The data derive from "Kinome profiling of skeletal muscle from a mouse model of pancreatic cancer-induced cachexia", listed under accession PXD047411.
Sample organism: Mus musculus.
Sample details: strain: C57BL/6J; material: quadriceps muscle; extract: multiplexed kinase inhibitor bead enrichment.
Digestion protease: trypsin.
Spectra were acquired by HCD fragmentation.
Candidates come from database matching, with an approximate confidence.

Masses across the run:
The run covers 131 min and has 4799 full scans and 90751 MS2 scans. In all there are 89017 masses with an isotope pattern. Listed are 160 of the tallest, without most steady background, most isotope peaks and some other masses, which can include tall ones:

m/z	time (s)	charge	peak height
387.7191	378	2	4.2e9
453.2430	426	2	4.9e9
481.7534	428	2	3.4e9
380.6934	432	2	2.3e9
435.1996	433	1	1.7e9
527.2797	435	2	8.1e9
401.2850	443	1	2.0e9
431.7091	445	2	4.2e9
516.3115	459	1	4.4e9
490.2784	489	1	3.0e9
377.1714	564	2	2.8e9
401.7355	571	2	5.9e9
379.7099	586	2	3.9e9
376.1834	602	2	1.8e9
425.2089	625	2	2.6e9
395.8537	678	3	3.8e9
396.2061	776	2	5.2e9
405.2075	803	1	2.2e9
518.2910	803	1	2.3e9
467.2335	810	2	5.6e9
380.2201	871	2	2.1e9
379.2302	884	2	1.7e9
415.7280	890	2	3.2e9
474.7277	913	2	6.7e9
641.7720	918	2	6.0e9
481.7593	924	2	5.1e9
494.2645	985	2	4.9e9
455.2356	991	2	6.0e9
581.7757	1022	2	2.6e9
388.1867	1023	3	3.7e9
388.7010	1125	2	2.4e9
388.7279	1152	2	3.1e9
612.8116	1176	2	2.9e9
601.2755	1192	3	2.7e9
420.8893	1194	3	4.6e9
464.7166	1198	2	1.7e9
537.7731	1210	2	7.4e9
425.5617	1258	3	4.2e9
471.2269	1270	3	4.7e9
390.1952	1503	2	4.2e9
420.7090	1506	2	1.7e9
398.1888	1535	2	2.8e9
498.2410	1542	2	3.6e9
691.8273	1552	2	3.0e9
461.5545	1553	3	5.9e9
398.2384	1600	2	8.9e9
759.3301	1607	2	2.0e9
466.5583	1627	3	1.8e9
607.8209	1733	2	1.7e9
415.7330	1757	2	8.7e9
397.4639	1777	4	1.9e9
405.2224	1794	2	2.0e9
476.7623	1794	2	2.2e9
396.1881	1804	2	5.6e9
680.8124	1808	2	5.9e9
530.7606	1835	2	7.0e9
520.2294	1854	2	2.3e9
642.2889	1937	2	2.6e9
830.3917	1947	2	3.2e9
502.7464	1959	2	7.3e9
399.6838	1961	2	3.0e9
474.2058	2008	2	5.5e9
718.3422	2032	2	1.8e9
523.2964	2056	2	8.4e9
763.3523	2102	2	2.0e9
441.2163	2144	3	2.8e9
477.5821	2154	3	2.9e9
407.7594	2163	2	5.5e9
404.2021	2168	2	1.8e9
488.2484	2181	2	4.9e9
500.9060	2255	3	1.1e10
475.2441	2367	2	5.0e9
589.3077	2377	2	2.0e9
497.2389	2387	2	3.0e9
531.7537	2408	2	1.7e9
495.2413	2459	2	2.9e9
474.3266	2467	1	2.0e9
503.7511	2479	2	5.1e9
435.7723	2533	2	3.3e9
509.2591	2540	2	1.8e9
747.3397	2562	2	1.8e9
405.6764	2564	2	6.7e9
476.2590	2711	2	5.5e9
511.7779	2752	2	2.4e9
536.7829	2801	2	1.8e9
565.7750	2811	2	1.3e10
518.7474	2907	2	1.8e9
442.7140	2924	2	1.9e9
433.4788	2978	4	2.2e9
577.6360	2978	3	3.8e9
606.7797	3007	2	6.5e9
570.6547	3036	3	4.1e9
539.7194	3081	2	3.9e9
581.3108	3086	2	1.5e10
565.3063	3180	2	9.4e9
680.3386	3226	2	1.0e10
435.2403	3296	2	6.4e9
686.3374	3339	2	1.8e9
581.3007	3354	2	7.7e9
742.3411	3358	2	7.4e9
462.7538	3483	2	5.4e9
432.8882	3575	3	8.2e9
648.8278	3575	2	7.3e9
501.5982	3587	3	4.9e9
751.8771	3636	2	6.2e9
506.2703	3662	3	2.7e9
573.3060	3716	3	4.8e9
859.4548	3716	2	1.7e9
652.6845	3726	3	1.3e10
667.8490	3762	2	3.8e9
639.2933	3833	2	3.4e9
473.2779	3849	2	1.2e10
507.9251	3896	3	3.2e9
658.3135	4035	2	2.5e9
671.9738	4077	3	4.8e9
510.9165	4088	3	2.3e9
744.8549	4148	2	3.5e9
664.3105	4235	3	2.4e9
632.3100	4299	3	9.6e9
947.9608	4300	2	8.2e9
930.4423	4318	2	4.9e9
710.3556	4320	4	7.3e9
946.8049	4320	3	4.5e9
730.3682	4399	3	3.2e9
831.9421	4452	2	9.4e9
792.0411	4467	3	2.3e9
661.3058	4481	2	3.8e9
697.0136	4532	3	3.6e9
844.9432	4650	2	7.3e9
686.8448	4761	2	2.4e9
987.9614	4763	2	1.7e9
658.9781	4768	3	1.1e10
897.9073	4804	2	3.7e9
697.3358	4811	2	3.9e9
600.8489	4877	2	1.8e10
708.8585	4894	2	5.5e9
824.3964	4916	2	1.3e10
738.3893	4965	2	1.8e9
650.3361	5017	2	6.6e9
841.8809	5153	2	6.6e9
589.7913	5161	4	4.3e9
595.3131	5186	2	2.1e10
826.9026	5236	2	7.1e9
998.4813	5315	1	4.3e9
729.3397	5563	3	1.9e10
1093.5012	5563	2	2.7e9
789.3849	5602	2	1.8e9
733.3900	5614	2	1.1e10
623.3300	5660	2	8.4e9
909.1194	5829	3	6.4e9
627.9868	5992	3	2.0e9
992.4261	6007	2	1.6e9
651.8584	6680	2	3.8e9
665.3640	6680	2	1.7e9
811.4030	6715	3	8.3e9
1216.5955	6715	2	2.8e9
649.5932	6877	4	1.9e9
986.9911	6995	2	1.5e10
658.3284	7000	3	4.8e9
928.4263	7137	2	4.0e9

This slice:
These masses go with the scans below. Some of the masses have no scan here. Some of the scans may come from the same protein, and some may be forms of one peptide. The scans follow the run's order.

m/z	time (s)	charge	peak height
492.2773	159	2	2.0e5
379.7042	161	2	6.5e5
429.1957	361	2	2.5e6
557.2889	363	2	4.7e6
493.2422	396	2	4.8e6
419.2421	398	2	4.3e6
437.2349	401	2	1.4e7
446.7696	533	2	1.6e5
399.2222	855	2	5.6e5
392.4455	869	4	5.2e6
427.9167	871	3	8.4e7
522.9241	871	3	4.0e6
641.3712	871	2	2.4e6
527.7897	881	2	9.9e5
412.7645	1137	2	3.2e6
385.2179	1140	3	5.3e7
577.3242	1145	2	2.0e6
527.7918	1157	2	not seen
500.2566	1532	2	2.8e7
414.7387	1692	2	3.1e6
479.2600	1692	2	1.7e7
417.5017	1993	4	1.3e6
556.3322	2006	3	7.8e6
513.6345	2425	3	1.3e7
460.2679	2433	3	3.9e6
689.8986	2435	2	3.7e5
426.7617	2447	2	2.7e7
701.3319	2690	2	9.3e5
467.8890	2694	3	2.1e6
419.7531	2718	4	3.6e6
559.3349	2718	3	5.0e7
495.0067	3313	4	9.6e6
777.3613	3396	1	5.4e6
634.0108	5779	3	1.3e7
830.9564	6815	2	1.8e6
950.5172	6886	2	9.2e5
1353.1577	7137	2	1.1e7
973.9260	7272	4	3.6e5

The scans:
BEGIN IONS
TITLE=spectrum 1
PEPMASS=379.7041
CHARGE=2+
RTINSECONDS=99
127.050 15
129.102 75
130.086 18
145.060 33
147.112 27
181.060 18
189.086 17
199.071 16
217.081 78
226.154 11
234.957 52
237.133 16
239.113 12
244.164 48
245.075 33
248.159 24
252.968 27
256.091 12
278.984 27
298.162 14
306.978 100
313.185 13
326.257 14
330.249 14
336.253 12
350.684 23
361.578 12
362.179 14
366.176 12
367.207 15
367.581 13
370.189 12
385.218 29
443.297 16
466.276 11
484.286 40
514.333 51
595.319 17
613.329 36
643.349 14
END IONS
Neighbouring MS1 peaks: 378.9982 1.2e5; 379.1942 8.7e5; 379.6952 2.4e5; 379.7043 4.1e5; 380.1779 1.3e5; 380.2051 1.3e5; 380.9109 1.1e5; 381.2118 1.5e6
Best match: DEAAKPK 95%
Fragment ions:
217.08 a(2)
129.10 y(1)-H2O
514.33 y(5)
244.16 y(2)
245.08 b(2)
147.11 y(1)
130.09 y(1)-NH3
443.30 y(4)
313.19 y(6)-H2O++
226.15 y(2)-H2O

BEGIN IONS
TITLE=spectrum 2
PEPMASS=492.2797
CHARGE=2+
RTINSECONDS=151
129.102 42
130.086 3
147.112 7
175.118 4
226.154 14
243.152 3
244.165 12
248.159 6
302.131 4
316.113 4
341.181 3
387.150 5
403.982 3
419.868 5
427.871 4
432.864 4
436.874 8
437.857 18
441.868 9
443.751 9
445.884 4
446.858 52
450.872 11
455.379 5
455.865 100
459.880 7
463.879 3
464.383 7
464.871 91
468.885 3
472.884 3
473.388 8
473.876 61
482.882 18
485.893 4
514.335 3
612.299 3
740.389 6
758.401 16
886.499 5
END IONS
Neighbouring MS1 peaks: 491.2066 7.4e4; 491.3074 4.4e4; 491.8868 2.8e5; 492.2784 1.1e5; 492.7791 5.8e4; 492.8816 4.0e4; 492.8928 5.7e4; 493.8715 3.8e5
Compared with scan 1, the neutral mass is about 225.15 Da heavier. Shared peaks include scan 1's y(1), y(2) and y(5).
Best match: PKDEAAKPK 90%
Fragment ions:
129.10 y(1)-H2O
758.40 y(7)
226.15 b(2)
244.17 y(2)
443.75 y(8)++
147.11 y(1)
740.39 b(7)
886.50 y(8)
514.34 y(5)
130.09 y(1)-NH3
341.18 b(3)
612.30 b(6)

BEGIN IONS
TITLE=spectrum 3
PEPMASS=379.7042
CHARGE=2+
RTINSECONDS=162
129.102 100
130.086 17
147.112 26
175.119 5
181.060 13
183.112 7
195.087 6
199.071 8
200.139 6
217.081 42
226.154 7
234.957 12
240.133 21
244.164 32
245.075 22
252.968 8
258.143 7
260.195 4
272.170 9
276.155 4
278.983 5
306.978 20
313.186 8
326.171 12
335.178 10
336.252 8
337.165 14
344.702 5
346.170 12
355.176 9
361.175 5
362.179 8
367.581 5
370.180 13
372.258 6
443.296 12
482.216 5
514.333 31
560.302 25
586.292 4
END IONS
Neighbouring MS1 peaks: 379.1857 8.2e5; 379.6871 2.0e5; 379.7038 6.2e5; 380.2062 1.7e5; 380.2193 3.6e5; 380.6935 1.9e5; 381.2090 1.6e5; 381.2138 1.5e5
The same precursor as scan 1. Recurring here: scan 1's b(2), y(1), y(2), y(4) and y(5).
Best match: DEAAKPK 99%
Fragment ions:
129.10 y(1)-H2O
217.08 a(2)
244.16 y(2)
514.33 y(5)
147.11 y(1)
245.08 b(2)
130.09 y(1)-NH3
443.30 y(4)
313.19 y(6)-H2O++
226.15 y(2)-H2O
372.26 y(3)

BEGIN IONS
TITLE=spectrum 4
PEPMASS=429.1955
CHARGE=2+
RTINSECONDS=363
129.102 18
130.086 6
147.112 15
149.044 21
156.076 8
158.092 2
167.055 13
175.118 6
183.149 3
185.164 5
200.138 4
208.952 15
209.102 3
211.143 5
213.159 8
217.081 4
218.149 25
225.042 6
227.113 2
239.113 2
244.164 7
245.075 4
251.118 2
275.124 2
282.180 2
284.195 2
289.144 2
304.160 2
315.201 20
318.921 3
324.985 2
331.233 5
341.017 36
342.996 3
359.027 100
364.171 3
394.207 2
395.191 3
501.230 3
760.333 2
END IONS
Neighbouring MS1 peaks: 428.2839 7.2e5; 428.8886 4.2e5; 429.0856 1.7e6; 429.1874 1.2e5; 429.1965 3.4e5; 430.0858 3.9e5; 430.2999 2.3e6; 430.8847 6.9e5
Best match: PEEEEPK 50%
Fragment ions:
129.10 y(1)-H2O
147.11 y(1)
244.16 y(2)
130.09 y(1)-NH3
760.33 y(6)

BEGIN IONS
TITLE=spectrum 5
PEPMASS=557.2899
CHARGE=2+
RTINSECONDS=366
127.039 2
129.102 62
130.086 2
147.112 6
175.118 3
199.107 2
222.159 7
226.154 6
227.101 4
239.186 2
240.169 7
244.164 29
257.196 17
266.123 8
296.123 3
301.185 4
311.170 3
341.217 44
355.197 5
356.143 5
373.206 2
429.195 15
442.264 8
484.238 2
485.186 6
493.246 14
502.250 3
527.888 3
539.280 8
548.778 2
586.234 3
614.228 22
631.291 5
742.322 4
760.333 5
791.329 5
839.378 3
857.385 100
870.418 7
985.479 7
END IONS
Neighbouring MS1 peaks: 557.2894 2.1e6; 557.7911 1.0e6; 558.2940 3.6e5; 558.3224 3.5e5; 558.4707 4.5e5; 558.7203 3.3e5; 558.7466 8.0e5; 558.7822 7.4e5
Best match: KKPEEEEPK 99%
Fragment ions:
857.39 y(7)
129.10 y(1)-H2O
244.16 y(2)
614.23 int(PEEEE)
257.20 b(2)
429.20 y(7)++
493.25 y(8)++
870.42 b(7)
985.48 y(8)
240.17 b(2)-NH3
226.15 y(2)-H2O
485.19 int(PEEE)
147.11 y(1)
356.14 int(PEE)
355.20 y(3)-H2O
631.29 y(5)
760.33 y(6)
227.10 int(PE)
742.32 y(6)-H2O
502.25 y(4)
839.38 y(7)-H2O
239.19 b(2)-H2O
548.78 parent-NH3++
130.09 y(1)-NH3
199.11 int(PE-CO)
484.24 b(8)++
373.21 y(3)

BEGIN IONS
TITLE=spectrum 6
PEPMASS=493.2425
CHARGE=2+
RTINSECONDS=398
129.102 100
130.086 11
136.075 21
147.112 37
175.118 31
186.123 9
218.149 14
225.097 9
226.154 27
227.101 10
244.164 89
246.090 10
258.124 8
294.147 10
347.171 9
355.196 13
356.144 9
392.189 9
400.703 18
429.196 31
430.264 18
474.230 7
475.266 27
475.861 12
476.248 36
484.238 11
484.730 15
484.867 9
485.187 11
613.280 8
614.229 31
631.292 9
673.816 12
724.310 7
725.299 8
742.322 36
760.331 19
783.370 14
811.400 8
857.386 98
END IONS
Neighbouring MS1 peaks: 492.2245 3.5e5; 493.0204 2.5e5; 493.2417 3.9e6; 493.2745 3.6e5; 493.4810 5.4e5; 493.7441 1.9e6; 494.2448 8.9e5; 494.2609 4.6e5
Compared with scan 5, this peptide measures about 128.09 Da lighter. Shared peaks include scan 5's y(1), y(2), y(5), y(6), y(7) and y(7)++. Moved by the same mass: that scan's b(7) to 742.32 (b(6) here).
Best match: KPEEEEPK 99%
Fragment ions:
129.10 y(1)-H2O
857.39 y(7)
244.16 y(2)
147.11 y(1)
742.32 b(6)
429.20 y(7)++
614.23 int(PEEEE)
226.15 b(2)
760.33 y(6)
484.73 parent-NH3++
355.20 b(3)
130.09 y(1)-NH3
484.24 b(4)
485.19 int(PEEE)
227.10 int(PE)
356.14 int(PEE)
631.29 y(5)
613.28 b(5)
725.30 b(6)-NH3
724.31 b(6)-H2O

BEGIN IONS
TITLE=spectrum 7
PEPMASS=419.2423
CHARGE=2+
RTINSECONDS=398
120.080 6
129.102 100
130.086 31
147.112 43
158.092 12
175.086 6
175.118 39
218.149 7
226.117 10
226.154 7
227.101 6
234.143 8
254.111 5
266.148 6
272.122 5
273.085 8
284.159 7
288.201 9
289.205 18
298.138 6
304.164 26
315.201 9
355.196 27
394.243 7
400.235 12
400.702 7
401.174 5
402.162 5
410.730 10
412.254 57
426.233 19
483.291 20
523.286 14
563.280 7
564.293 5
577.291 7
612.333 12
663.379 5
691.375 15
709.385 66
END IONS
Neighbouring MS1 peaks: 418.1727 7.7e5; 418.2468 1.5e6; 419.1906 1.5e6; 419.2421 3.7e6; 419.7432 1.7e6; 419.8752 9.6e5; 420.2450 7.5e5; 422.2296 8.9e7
Best match: KPEAPPAK 99%
Fragment ions:
129.10 y(1)-H2O
709.39 y(7)
412.25 y(4)
147.11 y(1)
130.09 y(1)-NH3
355.20 b(3)
483.29 y(5)
426.23 b(4)
691.38 b(7)
523.29 b(5)
612.33 y(6)
410.73 parent-NH3++
315.20 y(3)
218.15 y(2)
394.24 y(4)-H2O
563.28 int(PEAPPA)
226.15 b(2)
227.10 int(PE)
298.14 int(PEA)
266.15 int(APP)
663.38 a(7)

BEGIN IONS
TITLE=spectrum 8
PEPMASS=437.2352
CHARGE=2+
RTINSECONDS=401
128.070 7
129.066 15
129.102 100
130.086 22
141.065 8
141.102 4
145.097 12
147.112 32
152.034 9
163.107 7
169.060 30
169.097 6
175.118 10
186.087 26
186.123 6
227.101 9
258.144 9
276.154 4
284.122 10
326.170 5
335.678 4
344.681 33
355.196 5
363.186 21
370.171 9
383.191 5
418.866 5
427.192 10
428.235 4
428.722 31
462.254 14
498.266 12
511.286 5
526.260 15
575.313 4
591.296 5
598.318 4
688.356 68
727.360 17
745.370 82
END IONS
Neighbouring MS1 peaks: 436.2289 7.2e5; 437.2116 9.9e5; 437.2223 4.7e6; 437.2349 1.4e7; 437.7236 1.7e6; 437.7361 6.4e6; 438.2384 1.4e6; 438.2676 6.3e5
Best match: KGPEVSEK 99%
Fragment ions:
129.10 y(1)-H2O
745.37 y(7)
688.36 y(6)
344.68 y(6)++
147.11 y(1)
428.72 parent-NH3++
130.09 y(1)-NH3
363.19 y(3)
727.36 b(7)
462.25 y(4)
284.12 int(GPE)
258.14 y(2)-H2O
227.10 int(PE)
169.10 b(2)-NH3
186.12 b(2)
383.19 int(GPEV)
591.30 y(5)
326.17 int(PEV)
511.29 b(5)
276.15 y(2)
428.24 parent-H2O++
598.32 b(6)

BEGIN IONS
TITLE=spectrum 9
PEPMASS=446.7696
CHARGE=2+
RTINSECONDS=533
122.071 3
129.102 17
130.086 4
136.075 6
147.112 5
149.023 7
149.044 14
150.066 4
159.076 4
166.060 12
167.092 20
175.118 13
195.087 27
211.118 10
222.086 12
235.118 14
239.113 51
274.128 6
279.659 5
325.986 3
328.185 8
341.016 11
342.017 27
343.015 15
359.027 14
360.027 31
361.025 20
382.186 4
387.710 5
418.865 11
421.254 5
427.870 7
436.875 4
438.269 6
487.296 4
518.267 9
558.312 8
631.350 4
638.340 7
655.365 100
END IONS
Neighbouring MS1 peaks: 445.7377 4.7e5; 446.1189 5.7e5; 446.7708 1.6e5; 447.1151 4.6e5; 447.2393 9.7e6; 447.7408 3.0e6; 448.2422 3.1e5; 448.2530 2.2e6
Best match: KPEVPPPK at M+1 40%
Fragment ions:
129.10 y(1)-H2O
438.27 y(4)
147.11 y(1)
631.35 b(6)-NH3
130.09 y(1)-NH3

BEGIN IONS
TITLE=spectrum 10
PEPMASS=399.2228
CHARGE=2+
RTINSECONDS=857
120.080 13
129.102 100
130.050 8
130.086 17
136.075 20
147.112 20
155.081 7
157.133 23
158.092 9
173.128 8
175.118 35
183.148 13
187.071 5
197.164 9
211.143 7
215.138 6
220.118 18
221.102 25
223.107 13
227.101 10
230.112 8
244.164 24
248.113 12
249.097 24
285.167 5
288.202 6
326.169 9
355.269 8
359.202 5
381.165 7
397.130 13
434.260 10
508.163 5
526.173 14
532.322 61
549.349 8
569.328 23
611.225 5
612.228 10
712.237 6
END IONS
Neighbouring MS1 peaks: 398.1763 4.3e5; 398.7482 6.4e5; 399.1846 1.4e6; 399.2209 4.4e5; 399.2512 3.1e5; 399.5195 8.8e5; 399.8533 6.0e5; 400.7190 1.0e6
Best match: EVPEVPK 95%
Fragment ions:
129.10 y(1)-H2O
244.16 y(2)
569.33 y(5)
147.11 y(1)
130.09 y(1)-NH3
326.17 b(3)
285.17 y(5)++

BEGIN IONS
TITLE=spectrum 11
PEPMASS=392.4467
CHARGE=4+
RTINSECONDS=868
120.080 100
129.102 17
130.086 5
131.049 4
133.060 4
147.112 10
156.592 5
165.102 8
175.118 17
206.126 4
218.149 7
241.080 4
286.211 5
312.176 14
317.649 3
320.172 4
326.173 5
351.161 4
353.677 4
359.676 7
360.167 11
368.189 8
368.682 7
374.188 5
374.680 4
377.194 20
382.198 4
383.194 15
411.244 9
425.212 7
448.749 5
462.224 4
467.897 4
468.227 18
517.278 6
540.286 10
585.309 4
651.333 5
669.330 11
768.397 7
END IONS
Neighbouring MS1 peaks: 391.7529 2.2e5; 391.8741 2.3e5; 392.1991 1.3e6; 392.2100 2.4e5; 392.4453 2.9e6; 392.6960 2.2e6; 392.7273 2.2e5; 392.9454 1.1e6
Best match: FQEEHKVEEVHR 99%
Fragment ions:
120.08 F immonium
175.12 y(1)
312.18 y(2)
669.33 y(5)
540.29 y(4)
411.24 y(3)
768.40 y(6)
517.28 y(8)++
156.59 y(2)++
448.75 y(7)++
206.13 y(3)++

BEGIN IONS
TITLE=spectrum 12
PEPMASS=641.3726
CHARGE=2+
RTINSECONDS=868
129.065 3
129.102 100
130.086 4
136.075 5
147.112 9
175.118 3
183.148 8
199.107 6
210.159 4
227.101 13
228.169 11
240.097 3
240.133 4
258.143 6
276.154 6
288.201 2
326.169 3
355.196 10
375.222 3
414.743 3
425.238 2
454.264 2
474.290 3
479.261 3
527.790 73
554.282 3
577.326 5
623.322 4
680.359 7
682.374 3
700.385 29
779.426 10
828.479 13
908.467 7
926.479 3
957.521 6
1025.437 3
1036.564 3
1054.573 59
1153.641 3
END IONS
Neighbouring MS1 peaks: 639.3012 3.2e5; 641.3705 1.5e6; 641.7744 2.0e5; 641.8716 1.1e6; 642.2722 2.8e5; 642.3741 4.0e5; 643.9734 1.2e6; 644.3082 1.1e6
Best match: KVPEKPEVVEK 99%
Fragment ions:
129.10 y(1)-H2O
527.79 y(9)++
1054.57 y(9)
700.39 y(6)
227.10 int(PE)
828.48 y(7)
228.17 b(2)
355.20 int(PEK)
147.11 y(1)
680.36 int(PEKPEV)
258.14 y(2)-H2O
199.11 int(PE-CO)
957.52 y(8)
276.15 y(2)
577.33 y(10)++
130.09 y(1)-NH3
210.16 b(2)-H2O
554.28 int(PEVVE)
414.74 y(7)++
326.17 int(VPE)
375.22 y(3)
1153.64 y(10)
479.26 y(8)++
682.37 y(6)-H2O
474.29 y(4)
1036.56 y(9)-H2O
425.24 int(PEVV)
454.26 b(4)

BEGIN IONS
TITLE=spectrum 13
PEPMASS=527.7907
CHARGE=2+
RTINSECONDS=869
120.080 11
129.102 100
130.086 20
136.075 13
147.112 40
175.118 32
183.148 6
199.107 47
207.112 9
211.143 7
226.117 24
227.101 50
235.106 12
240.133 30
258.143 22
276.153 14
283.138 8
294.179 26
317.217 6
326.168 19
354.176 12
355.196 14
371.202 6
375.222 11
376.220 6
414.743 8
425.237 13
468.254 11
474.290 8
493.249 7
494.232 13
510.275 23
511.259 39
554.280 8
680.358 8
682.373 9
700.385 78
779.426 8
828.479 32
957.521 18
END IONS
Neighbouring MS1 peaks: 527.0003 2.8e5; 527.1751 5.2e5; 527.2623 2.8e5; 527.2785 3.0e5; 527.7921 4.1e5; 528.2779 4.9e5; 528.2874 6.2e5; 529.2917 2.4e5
Against scan 12, this peptide measures about 227.16 Da lighter. Recurring here: that scan's y(1), y(2), y(3), y(4), y(6), y(7), y(7)++ and y(8). Moved by the same mass: scan 12's b(4) to 227.10 (b(2) here).
Best match: PEKPEVVEK 99%
Fragment ions:
129.10 y(1)-H2O
700.39 y(6)
227.10 b(2)
199.11 a(2)
147.11 y(1)
828.48 y(7)
258.14 y(2)-H2O
130.09 y(1)-NH3
326.17 int(PEV)
957.52 y(8)
276.15 y(2)
355.20 b(3)
425.24 int(PEVV)
375.22 y(3)
682.37 y(6)-H2O
474.29 y(4)
414.74 y(7)++
554.28 int(PEVVE)
680.36 b(6)
779.43 b(7)

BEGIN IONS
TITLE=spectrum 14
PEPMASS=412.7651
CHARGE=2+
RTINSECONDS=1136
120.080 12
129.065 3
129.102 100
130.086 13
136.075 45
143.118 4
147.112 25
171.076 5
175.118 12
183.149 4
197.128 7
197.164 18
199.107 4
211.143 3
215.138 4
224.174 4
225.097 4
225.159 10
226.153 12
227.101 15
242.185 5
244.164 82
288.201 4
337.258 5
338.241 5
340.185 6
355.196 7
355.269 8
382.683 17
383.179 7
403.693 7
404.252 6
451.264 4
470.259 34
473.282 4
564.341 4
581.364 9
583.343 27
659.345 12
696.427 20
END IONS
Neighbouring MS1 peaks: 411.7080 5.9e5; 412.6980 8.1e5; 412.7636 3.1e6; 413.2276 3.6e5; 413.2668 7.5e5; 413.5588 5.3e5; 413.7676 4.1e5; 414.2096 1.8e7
Best match: KLLPEPK 99%
Fragment ions:
129.10 y(1)-H2O
244.16 y(2)
470.26 y(4)
583.34 y(5)
147.11 y(1)
696.43 y(6)
227.10 int(PE)
130.09 y(1)-NH3
226.15 y(2)-H2O
225.16 b(2)-NH3
581.36 b(5)
355.27 b(3)
355.20 y(3)-H2O
340.19 int(LPE)
404.25 parent-NH3++
337.26 b(3)-H2O
242.19 b(2)
338.24 b(3)-NH3
564.34 b(5)-NH3
224.17 b(2)-H2O
183.15 int(LP-CO)
199.11 int(PE-CO)
211.14 int(LP)

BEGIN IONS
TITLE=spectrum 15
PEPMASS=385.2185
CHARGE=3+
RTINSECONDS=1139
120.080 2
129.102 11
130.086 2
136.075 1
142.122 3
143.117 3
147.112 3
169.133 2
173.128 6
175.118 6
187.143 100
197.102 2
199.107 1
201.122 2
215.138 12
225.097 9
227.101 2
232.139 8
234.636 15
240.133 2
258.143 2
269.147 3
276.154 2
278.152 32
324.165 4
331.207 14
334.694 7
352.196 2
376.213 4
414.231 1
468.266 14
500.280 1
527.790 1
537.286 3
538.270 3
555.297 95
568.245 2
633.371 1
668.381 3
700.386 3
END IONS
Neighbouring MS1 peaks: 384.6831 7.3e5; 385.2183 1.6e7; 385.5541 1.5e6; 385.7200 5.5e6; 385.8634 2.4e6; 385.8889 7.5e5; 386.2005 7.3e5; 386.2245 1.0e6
Compared with scan 13, the neutral mass is about 99.07 Da heavier. The peaks in common include that scan's y(1), y(2) and y(6).
Best match: VPEKPEVVEK 90%
Fragment ions:
129.10 y(1)-H2O
147.11 y(1)
700.39 y(6)
258.14 y(2)-H2O
352.20 y(9)+++
130.09 y(1)-NH3
169.13 a(2)
276.15 y(2)
527.79 y(9)++

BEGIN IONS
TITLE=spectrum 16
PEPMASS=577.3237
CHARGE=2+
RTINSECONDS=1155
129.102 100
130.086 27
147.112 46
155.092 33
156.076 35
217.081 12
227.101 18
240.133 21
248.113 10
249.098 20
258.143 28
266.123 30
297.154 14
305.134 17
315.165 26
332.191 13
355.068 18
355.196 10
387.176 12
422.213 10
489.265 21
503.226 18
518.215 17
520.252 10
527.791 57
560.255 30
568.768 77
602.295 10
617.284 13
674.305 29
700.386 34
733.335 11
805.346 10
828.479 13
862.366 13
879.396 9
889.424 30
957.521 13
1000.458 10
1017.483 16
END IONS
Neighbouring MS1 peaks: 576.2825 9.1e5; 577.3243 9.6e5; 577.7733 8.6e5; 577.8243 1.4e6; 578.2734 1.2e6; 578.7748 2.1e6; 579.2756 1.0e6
The same neutral mass as scan 15, at another charge and at about the same time. Shared peaks include scan 15's y(1), y(6) and y(9)++.
Best match: VPEKPEVVEK 99%
Fragment ions:
129.10 y(1)-H2O
527.79 y(9)++
147.11 y(1)
700.39 y(6)
258.14 y(2)-H2O
130.09 y(1)-NH3
828.48 y(7)
957.52 y(8)
355.20 int(PEK)

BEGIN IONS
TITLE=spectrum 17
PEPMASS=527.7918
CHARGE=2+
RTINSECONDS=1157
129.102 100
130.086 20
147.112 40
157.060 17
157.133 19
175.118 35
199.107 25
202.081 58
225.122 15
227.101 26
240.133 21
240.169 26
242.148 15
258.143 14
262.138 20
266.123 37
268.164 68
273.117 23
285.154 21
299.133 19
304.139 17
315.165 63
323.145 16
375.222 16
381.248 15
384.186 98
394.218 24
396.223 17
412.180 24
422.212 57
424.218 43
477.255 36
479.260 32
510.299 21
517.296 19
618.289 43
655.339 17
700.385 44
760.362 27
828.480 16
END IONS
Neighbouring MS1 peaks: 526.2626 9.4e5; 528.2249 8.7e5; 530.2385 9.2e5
Same precursor as scan 13, but 5 min later. The peaks in common include scan 13's b(2), y(1), y(3), y(6) and y(7).
Best match: PEKPEVVEK 99%
Fragment ions:
129.10 y(1)-H2O
700.39 y(6)
147.11 y(1)
479.26 y(8)++
227.10 b(2)
199.11 a(2)
130.09 y(1)-NH3
375.22 y(3)
828.48 y(7)
258.14 y(2)-H2O

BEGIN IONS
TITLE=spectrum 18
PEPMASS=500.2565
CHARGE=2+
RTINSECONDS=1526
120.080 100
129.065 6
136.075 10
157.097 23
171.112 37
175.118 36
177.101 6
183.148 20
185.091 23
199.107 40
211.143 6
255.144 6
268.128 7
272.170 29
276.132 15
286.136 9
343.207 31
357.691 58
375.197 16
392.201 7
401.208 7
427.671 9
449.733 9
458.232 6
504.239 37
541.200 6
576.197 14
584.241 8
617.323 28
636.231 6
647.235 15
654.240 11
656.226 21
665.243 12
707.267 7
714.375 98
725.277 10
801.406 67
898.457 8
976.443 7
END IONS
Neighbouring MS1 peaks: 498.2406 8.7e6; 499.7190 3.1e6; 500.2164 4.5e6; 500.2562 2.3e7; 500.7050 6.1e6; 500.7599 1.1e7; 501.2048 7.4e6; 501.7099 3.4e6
Best match: TPSPIEAER 99%
Fragment ions:
714.38 y(6)
801.41 y(7)
357.69 y(6)++
199.11 b(2)
171.11 a(2)
504.24 y(4)
175.12 y(1)
617.32 y(5)
157.10 int(PS-CO)
185.09 int(PS)
183.15 int(PI-CO)
375.20 y(3)
286.14 b(3)
449.73 y(8)++
898.46 y(8)
392.20 y(7)-H2O++
268.13 b(3)-H2O
401.21 y(7)++
211.14 int(PI)

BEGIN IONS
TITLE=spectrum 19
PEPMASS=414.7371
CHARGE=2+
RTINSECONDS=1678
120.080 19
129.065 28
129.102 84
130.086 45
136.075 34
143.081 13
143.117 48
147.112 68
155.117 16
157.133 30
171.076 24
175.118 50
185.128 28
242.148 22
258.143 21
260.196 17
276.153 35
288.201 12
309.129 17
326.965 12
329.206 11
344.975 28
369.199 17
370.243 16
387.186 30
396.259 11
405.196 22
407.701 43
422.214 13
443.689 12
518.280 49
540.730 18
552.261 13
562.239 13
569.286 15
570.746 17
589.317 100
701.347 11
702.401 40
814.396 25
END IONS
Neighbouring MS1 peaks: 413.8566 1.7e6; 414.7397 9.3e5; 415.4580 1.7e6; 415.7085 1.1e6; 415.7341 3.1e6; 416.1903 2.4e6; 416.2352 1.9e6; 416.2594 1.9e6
Best match: GNHLFLK 98%
Fragment ions:
129.10 y(1)-H2O
147.11 y(1)
130.09 y(1)-NH3
120.08 F immonium
260.20 y(2)
309.13 b(3)
569.29 b(5)
422.21 b(4)
329.21 y(5)++

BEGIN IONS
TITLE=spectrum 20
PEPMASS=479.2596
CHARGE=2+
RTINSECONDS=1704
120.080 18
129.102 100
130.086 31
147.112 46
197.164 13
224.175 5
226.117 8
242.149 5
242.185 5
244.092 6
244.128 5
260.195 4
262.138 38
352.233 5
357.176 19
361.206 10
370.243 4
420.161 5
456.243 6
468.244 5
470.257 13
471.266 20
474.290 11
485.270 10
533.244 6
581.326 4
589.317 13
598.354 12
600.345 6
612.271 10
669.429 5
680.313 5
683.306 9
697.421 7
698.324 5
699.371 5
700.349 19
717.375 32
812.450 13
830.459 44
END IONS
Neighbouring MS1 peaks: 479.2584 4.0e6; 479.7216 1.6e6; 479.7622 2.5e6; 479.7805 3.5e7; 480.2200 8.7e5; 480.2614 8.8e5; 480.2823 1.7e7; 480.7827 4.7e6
Compared with scan 19, the neutral mass is about 129.04 Da heavier. The two peak together, so the shorter may have broken off the longer in the ion source. The peaks in common include scan 19's y(1) and y(2). Moved by the same mass: scan 19's b(5) to 698.32 (b(6) here).
Best match: EGNHLFLK 90%
Fragment ions:
129.10 y(1)-H2O
147.11 y(1)
130.09 y(1)-NH3
120.08 F immonium
470.26 parent-H2O++
533.24 b(5)-H2O
680.31 b(6)-H2O
242.19 y(2)-H2O
698.32 b(6)
420.16 b(4)-H2O
260.20 y(2)

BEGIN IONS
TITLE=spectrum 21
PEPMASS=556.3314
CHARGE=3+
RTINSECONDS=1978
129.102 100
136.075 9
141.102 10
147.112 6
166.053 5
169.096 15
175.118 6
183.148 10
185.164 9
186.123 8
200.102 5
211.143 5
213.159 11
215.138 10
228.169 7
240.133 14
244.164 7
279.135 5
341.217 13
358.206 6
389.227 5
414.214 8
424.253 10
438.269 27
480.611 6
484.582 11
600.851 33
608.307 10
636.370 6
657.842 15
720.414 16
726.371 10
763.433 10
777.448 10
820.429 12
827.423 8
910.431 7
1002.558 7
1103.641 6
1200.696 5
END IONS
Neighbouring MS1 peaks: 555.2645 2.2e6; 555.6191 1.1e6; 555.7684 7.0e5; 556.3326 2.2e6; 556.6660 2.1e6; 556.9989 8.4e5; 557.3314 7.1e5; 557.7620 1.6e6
Best match: KVPAAPPTKPEIPPPK 99%
Fragment ions:
129.10 y(1)-H2O
600.85 y(11)++
438.27 y(4)
720.41 y(14)++
240.13 int(PAA)
341.22 y(3)
424.25 int(PPTK)
777.45 y(7)
228.17 b(2)
244.16 y(2)
1103.64 y(10)
147.11 y(1)
480.61 y(14)+++
636.37 y(12)++
1200.70 y(11)
389.23 y(7)++
211.14 b(2)-NH3

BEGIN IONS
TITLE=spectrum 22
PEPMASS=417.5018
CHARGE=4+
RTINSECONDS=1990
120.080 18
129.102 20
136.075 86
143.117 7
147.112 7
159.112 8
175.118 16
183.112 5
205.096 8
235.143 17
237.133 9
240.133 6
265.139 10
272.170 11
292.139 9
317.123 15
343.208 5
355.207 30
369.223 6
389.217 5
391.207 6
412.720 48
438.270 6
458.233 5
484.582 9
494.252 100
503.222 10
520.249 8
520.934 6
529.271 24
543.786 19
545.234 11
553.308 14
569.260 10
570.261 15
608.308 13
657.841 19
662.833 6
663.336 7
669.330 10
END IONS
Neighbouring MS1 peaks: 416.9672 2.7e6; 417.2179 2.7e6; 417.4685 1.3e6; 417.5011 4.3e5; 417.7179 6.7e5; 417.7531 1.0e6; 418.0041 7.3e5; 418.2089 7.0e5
Best match: KVPAAPPTKPEIPPPK 60%
Fragment ions:
129.10 y(1)-H2O
147.11 y(1)
438.27 y(4)

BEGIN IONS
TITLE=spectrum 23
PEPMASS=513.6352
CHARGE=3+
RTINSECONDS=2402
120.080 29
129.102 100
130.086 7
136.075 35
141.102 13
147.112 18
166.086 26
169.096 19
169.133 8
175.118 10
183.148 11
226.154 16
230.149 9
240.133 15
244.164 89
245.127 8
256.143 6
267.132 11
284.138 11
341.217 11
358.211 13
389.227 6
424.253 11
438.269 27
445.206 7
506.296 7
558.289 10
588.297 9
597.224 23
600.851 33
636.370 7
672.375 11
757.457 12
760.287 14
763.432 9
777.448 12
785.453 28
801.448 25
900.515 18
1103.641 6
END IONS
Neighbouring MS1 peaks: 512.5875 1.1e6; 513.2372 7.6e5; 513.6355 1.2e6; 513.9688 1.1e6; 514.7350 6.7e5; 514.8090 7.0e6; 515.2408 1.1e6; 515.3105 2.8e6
Compared with scan 21, the neutral mass is about 128.09 Da lighter. The peaks in common include scan 21's y(2), y(3), y(4), y(7), y(7)++, y(10), y(11)++ and y(12)++.
Best match: VPAAPPTKPEIPPPK 99%
Fragment ions:
129.10 y(1)-H2O
244.16 y(2)
600.85 y(11)++
438.27 y(4)
147.11 y(1)
226.15 y(2)-H2O
240.13 int(PAA)
777.45 y(7)
341.22 y(3)
424.25 int(PPTK)
169.13 a(2)
130.09 y(1)-NH3
636.37 y(12)++
1103.64 y(10)
389.23 y(7)++

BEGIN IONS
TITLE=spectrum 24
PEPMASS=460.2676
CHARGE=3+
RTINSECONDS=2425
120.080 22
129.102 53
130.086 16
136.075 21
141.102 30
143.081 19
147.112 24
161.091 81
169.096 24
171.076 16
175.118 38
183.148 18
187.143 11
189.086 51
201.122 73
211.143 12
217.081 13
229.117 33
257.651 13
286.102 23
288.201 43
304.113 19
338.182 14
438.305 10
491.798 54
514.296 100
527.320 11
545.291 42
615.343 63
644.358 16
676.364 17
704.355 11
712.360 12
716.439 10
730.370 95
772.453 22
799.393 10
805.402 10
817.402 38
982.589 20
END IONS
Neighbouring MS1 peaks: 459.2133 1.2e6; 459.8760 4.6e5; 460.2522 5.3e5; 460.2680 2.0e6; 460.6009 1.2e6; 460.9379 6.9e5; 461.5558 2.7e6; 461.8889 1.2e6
Best match: VEPAPLKVPTAEK 99%
Fragment ions:
201.12 a(2)
491.80 y(9)++
129.10 y(1)-H2O
545.29 y(5)
229.12 b(2)
147.11 y(1)
772.45 y(7)
982.59 y(9)
644.36 y(6)
130.09 y(1)-NH3
527.32 y(10)++
438.31 int(PLKV)

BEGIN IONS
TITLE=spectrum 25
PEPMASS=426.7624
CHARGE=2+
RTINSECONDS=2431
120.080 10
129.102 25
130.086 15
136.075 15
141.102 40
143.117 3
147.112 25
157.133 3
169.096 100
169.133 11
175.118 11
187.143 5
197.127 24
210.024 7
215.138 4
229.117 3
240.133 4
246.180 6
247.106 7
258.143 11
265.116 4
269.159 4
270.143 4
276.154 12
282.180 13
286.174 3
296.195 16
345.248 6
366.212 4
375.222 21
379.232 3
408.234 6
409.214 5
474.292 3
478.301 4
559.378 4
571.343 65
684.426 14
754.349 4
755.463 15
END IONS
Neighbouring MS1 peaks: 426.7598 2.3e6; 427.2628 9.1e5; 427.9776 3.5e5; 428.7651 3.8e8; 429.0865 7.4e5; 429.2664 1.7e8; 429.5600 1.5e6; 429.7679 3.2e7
Best match: PAIPVVEK 99%
Fragment ions:
169.10 b(2)
571.34 y(5)
141.10 a(2)
147.11 y(1)
129.10 y(1)-H2O
197.13 int(PV)
375.22 y(3)
296.20 int(PVV)
130.09 y(1)-NH3
755.46 y(7)
684.43 y(6)
282.18 b(3)
276.15 y(2)
169.13 int(PV-CO)
258.14 y(2)-H2O
478.30 b(5)
286.17 y(5)++
474.29 y(4)
229.12 int(VE)
379.23 b(4)

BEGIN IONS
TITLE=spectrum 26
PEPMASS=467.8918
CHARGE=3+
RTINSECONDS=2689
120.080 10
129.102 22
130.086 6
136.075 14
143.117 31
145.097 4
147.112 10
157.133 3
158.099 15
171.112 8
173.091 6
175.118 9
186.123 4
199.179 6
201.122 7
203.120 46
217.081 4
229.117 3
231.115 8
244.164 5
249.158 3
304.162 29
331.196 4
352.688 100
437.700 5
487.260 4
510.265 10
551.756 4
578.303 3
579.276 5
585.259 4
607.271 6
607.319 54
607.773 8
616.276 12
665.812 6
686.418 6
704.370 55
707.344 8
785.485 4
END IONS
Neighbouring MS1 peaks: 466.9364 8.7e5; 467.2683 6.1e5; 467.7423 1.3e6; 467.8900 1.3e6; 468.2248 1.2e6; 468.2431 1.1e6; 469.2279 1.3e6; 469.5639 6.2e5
Best match: AVEVEAPPEPTPK with a potassium ion in place of a proton (+37.956 Da); the site is not settled 90%
Fragment ions:
143.12 a(2)
129.10 y(1)-H2O
616.28 y(11)++
147.11 y(1)
171.11 b(2)
607.77 y(11)-NH3++
130.09 y(1)-NH3
607.27 y(11)-H2O++
665.81 y(12)++
437.70 y(8)++
244.16 y(2)
551.76 y(10)++

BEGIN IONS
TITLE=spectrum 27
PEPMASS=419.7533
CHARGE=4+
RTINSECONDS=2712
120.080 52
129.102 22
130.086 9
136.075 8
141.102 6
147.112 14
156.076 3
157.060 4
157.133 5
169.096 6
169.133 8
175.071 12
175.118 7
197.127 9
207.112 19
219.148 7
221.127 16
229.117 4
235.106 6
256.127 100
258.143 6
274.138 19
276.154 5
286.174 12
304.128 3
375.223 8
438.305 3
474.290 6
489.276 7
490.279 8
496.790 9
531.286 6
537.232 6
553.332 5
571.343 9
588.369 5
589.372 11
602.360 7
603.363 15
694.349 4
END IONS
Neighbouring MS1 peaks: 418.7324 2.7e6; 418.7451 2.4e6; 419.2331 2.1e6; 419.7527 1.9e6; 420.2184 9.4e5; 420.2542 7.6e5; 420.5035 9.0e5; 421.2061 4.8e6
Relative to scan 25, this peptide measures about 823.47 Da heavier. The peaks in common include scan 25's y(1), y(2), y(3), y(4), y(5) and y(5)++.
Best match: KPVIEEKPAIPVVEK 99%
Fragment ions:
129.10 y(1)-H2O
147.11 y(1)
286.17 y(5)++
571.34 y(5)
496.79 b(9)++
130.09 y(1)-NH3
375.22 y(3)
474.29 y(4)
258.14 y(2)-H2O
553.33 b(10)++
276.15 y(2)
438.31 b(4)

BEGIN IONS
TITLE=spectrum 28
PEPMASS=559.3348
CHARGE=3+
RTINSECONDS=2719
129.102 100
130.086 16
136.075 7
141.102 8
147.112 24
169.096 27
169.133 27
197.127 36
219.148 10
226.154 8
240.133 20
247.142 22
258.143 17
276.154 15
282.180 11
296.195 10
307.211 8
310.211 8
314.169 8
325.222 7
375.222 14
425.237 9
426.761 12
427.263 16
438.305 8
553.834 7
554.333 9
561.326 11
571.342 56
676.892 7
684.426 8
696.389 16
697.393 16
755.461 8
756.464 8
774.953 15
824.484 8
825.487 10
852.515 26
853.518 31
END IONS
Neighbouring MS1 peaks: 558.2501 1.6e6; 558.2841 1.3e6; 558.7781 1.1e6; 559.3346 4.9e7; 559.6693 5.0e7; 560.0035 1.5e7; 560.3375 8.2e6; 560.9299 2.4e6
Same neutral mass as scan 27, in a different charge state and at about the same time. The peaks in common include scan 27's b(4), y(1), y(2), y(3) and y(5).
Best match: KPVIEEKPAIPVVEK 99%
Fragment ions:
129.10 y(1)-H2O
571.34 y(5)
852.52 y(8)
147.11 y(1)
258.14 y(2)-H2O
130.09 y(1)-NH3
696.39 b(6)
276.15 y(2)
375.22 y(3)
426.76 y(8)++
282.18 int(PAI)
296.20 int(PVV)
425.24 int(PVVE)
684.43 y(6)
310.21 int(PVI)
226.15 b(2)
824.48 b(7)
307.21 b(3)-H2O
755.46 y(7)
438.31 b(4)
325.22 b(3)

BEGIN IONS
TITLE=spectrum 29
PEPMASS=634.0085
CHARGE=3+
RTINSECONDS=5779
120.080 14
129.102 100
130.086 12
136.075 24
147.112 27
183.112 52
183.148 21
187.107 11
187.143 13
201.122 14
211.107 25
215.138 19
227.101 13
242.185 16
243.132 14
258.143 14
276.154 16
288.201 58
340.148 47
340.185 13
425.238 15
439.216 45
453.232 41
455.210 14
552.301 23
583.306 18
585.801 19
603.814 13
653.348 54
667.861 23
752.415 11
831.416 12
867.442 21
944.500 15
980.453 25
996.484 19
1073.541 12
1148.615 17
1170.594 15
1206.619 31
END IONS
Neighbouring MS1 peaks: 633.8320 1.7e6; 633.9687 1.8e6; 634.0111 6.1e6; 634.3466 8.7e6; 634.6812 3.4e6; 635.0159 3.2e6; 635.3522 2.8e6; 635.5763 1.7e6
Best match: EVE[Dehydrated]LLKPIEDVTIYEK 45% or E[Dehydrated]VELLKPIEDVTIYEK 40%
The fragments leave the site open.
Fragment ions, assuming the first:
129.10 y(1)-H2O
653.35 y(5)
340.15 b(3)
439.22 y(3)
453.23 b(4)
1206.62 y(10)
147.11 y(1)
211.11 b(2)-H2O
136.08 Y immonium
552.30 y(4)
667.86 y(11)++
867.44 y(7)
996.48 y(8)
215.14 int(TI)
1148.62 b(10)
242.19 int(LK)
276.15 y(2)
425.24 a(4)
201.12 a(2)
258.14 y(2)-H2O
243.13 int(IE)
455.21 int(PIED)
187.14 int(TI-CO)
603.81 y(10)++
340.19 int(PIE)
130.09 y(1)-NH3
752.42 y(6)

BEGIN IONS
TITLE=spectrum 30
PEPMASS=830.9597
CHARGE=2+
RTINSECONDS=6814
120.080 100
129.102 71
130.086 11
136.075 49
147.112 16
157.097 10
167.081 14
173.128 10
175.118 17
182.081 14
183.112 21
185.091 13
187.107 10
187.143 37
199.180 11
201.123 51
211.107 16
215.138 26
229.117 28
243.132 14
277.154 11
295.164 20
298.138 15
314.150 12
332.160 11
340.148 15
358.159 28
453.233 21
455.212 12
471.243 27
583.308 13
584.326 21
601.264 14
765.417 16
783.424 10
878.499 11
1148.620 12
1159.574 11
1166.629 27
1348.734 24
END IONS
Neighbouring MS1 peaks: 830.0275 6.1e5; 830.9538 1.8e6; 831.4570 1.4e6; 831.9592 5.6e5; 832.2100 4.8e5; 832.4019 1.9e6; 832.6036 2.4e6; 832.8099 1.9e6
Best match: EVELLKPIEDVTIY 90%
Fragment ions:
201.12 a(2)
136.08 Y immonium
187.14 int(TI-CO)
358.16 b(3)
229.12 b(2)
471.24 b(4)
1166.63 b(10)
215.14 int(TI)
1348.73 b(12)-H2O
453.23 b(4)-H2O
584.33 b(5)
295.16 y(2)
211.11 b(2)-H2O
340.15 b(3)-H2O
182.08 y(1)
243.13 int(EL)
455.21 int(PIED)
1148.62 b(10)-H2O
277.15 y(2)-H2O

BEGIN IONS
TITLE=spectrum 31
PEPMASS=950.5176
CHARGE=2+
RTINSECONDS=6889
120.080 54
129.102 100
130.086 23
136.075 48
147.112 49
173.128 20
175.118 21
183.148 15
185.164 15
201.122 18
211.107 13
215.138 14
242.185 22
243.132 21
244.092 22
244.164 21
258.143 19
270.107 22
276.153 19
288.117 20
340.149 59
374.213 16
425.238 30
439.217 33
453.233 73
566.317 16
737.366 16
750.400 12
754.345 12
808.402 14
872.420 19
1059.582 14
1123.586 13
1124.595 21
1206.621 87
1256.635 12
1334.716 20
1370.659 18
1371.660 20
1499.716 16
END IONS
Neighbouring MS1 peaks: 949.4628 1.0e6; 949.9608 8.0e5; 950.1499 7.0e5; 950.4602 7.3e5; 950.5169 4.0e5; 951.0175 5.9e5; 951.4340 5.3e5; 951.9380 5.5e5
Best match: E[Dehydrated]VELLKPIEDVTIYEK 25% or EVE[Dehydrated]LLKPIEDVTIYEK 15%
The fragments leave the site open.
Fragment ions, assuming the first:
129.10 y(1)-H2O
1206.62 y(10)
453.23 b(4)
340.15 b(3)
147.11 y(1)
136.08 Y immonium
439.22 y(3)
425.24 a(4)
130.09 y(1)-NH3
242.19 int(LK)
243.13 int(EL)
173.13 int(VT-CO)
1334.72 y(11)
258.14 y(2)-H2O
276.15 y(2)
201.12 int(VT)
566.32 b(5)
215.14 int(TI)
211.11 b(2)

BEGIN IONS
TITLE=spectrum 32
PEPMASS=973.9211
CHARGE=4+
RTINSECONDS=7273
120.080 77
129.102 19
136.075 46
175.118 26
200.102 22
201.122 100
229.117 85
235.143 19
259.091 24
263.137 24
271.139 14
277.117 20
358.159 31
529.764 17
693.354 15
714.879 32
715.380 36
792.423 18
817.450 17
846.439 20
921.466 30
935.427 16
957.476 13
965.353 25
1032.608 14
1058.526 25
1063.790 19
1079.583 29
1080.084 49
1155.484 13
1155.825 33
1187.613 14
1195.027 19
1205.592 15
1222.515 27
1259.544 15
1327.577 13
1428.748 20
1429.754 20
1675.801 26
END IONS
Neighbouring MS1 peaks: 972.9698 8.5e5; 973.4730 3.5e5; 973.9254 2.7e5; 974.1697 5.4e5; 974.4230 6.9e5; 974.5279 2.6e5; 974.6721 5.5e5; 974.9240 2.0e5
Best match: VEEAFEEEEFHEVQEYFEEEEFHEVEEFIR 90%
Fragment ions:
201.12 a(2)
229.12 b(2)
120.08 F immonium
136.08 Y immonium
1155.83 y(26)+++ iso1
358.16 b(3)
921.47 y(7)
175.12 y(1)
1058.53 y(8)
259.09 int(EE)
277.12 int(FE)
792.42 y(6)
529.76 y(8)++
693.35 y(5)
1205.59 y(9)
1327.58 y(20)++
1155.48 y(26)+++

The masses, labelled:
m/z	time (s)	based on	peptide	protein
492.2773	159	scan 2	PKDEAAKPK	Ttn
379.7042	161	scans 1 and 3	DEAAKPK	Ttn
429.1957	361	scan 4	PEEEEPK (only a guess)	Ttn, if the peptide is right
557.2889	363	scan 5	KKPEEEEPK	Ttn
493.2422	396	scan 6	KPEEEEPK	Ttn
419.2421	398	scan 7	KPEAPPAK	Ttn
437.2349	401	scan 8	KGPEVSEK	Ttn
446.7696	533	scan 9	KPEVPPPK at M+1 (only a guess)	Ttn, if the peptide is right
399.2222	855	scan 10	EVPEVPK	Ttn
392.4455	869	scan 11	FQEEHKVEEVHR	Ttn
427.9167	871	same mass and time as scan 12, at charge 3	KVPEKPEVVEK	Ttn
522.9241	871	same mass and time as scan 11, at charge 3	FQEEHKVEEVHR	Ttn
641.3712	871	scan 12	KVPEKPEVVEK	Ttn
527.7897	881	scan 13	PEKPEVVEK	Ttn
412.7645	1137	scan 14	KLLPEPK	Ttn
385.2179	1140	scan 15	VPEKPEVVEK	Ttn
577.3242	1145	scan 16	VPEKPEVVEK	Ttn
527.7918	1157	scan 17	PEKPEVVEK	Ttn
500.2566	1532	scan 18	TPSPIEAER	Ttn
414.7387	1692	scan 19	GNHLFLK	Ttn
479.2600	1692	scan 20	EGNHLFLK	Ttn
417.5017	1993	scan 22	KVPAAPPTKPEIPPPK (uncertain)	Ttn, if the peptide is right
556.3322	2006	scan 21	KVPAAPPTKPEIPPPK	Ttn
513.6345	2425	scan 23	VPAAPPTKPEIPPPK	Ttn
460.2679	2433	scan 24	VEPAPLKVPTAEK	Ttn
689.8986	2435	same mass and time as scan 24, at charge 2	VEPAPLKVPTAEK	Ttn
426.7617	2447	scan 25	PAIPVVEK	Ttn
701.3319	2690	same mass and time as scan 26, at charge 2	AVEVEAPPEPTPK, carrying a potassium ion in place of a proton (+37.956 Da) at an undetermined site	Ttn
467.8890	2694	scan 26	AVEVEAPPEPTPK + a potassium ion in place of a proton (+37.956 Da) (site open)	Ttn
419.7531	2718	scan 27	KPVIEEKPAIPVVEK	Ttn
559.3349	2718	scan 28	KPVIEEKPAIPVVEK	Ttn
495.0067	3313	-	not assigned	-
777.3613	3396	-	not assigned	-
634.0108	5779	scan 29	EVE[Dehydrated]LLKPIEDVTIYEK (site uncertain)	Ttn
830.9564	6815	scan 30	EVELLKPIEDVTIY	Ttn
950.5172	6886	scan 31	E[Dehydrated]VELLKPIEDVTIYEK (only a guess)	Ttn, if the peptide is right
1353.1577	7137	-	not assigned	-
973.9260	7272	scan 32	VEEAFEEEEFHEVQEYFEEEEFHEVEEFIR	Ttn

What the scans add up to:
- Scans 1, 2, 3, 5, 6, 7, 8, 10, 11, 12, 13, 14, 15, 16, 17, 18, 19, 20, 21, 23, 24, 25, 26, 27, 28, 29, 30 and 32: 24 peptides of Titin (Ttn, A2ASS6). These scans cover residues 11308-11337, 11343-11354, 11376-11383, 11779-11786, 11842-11848, 11884-11899, 12441-12455, 12698-12721, 12725-12731, 12746-12754, 12775-12787, 12851-12859, 12869-12877, 13147-13154 and 13185-13200 of its 35213 residues. Scans 4, 9, 22 and 31 may belong here too.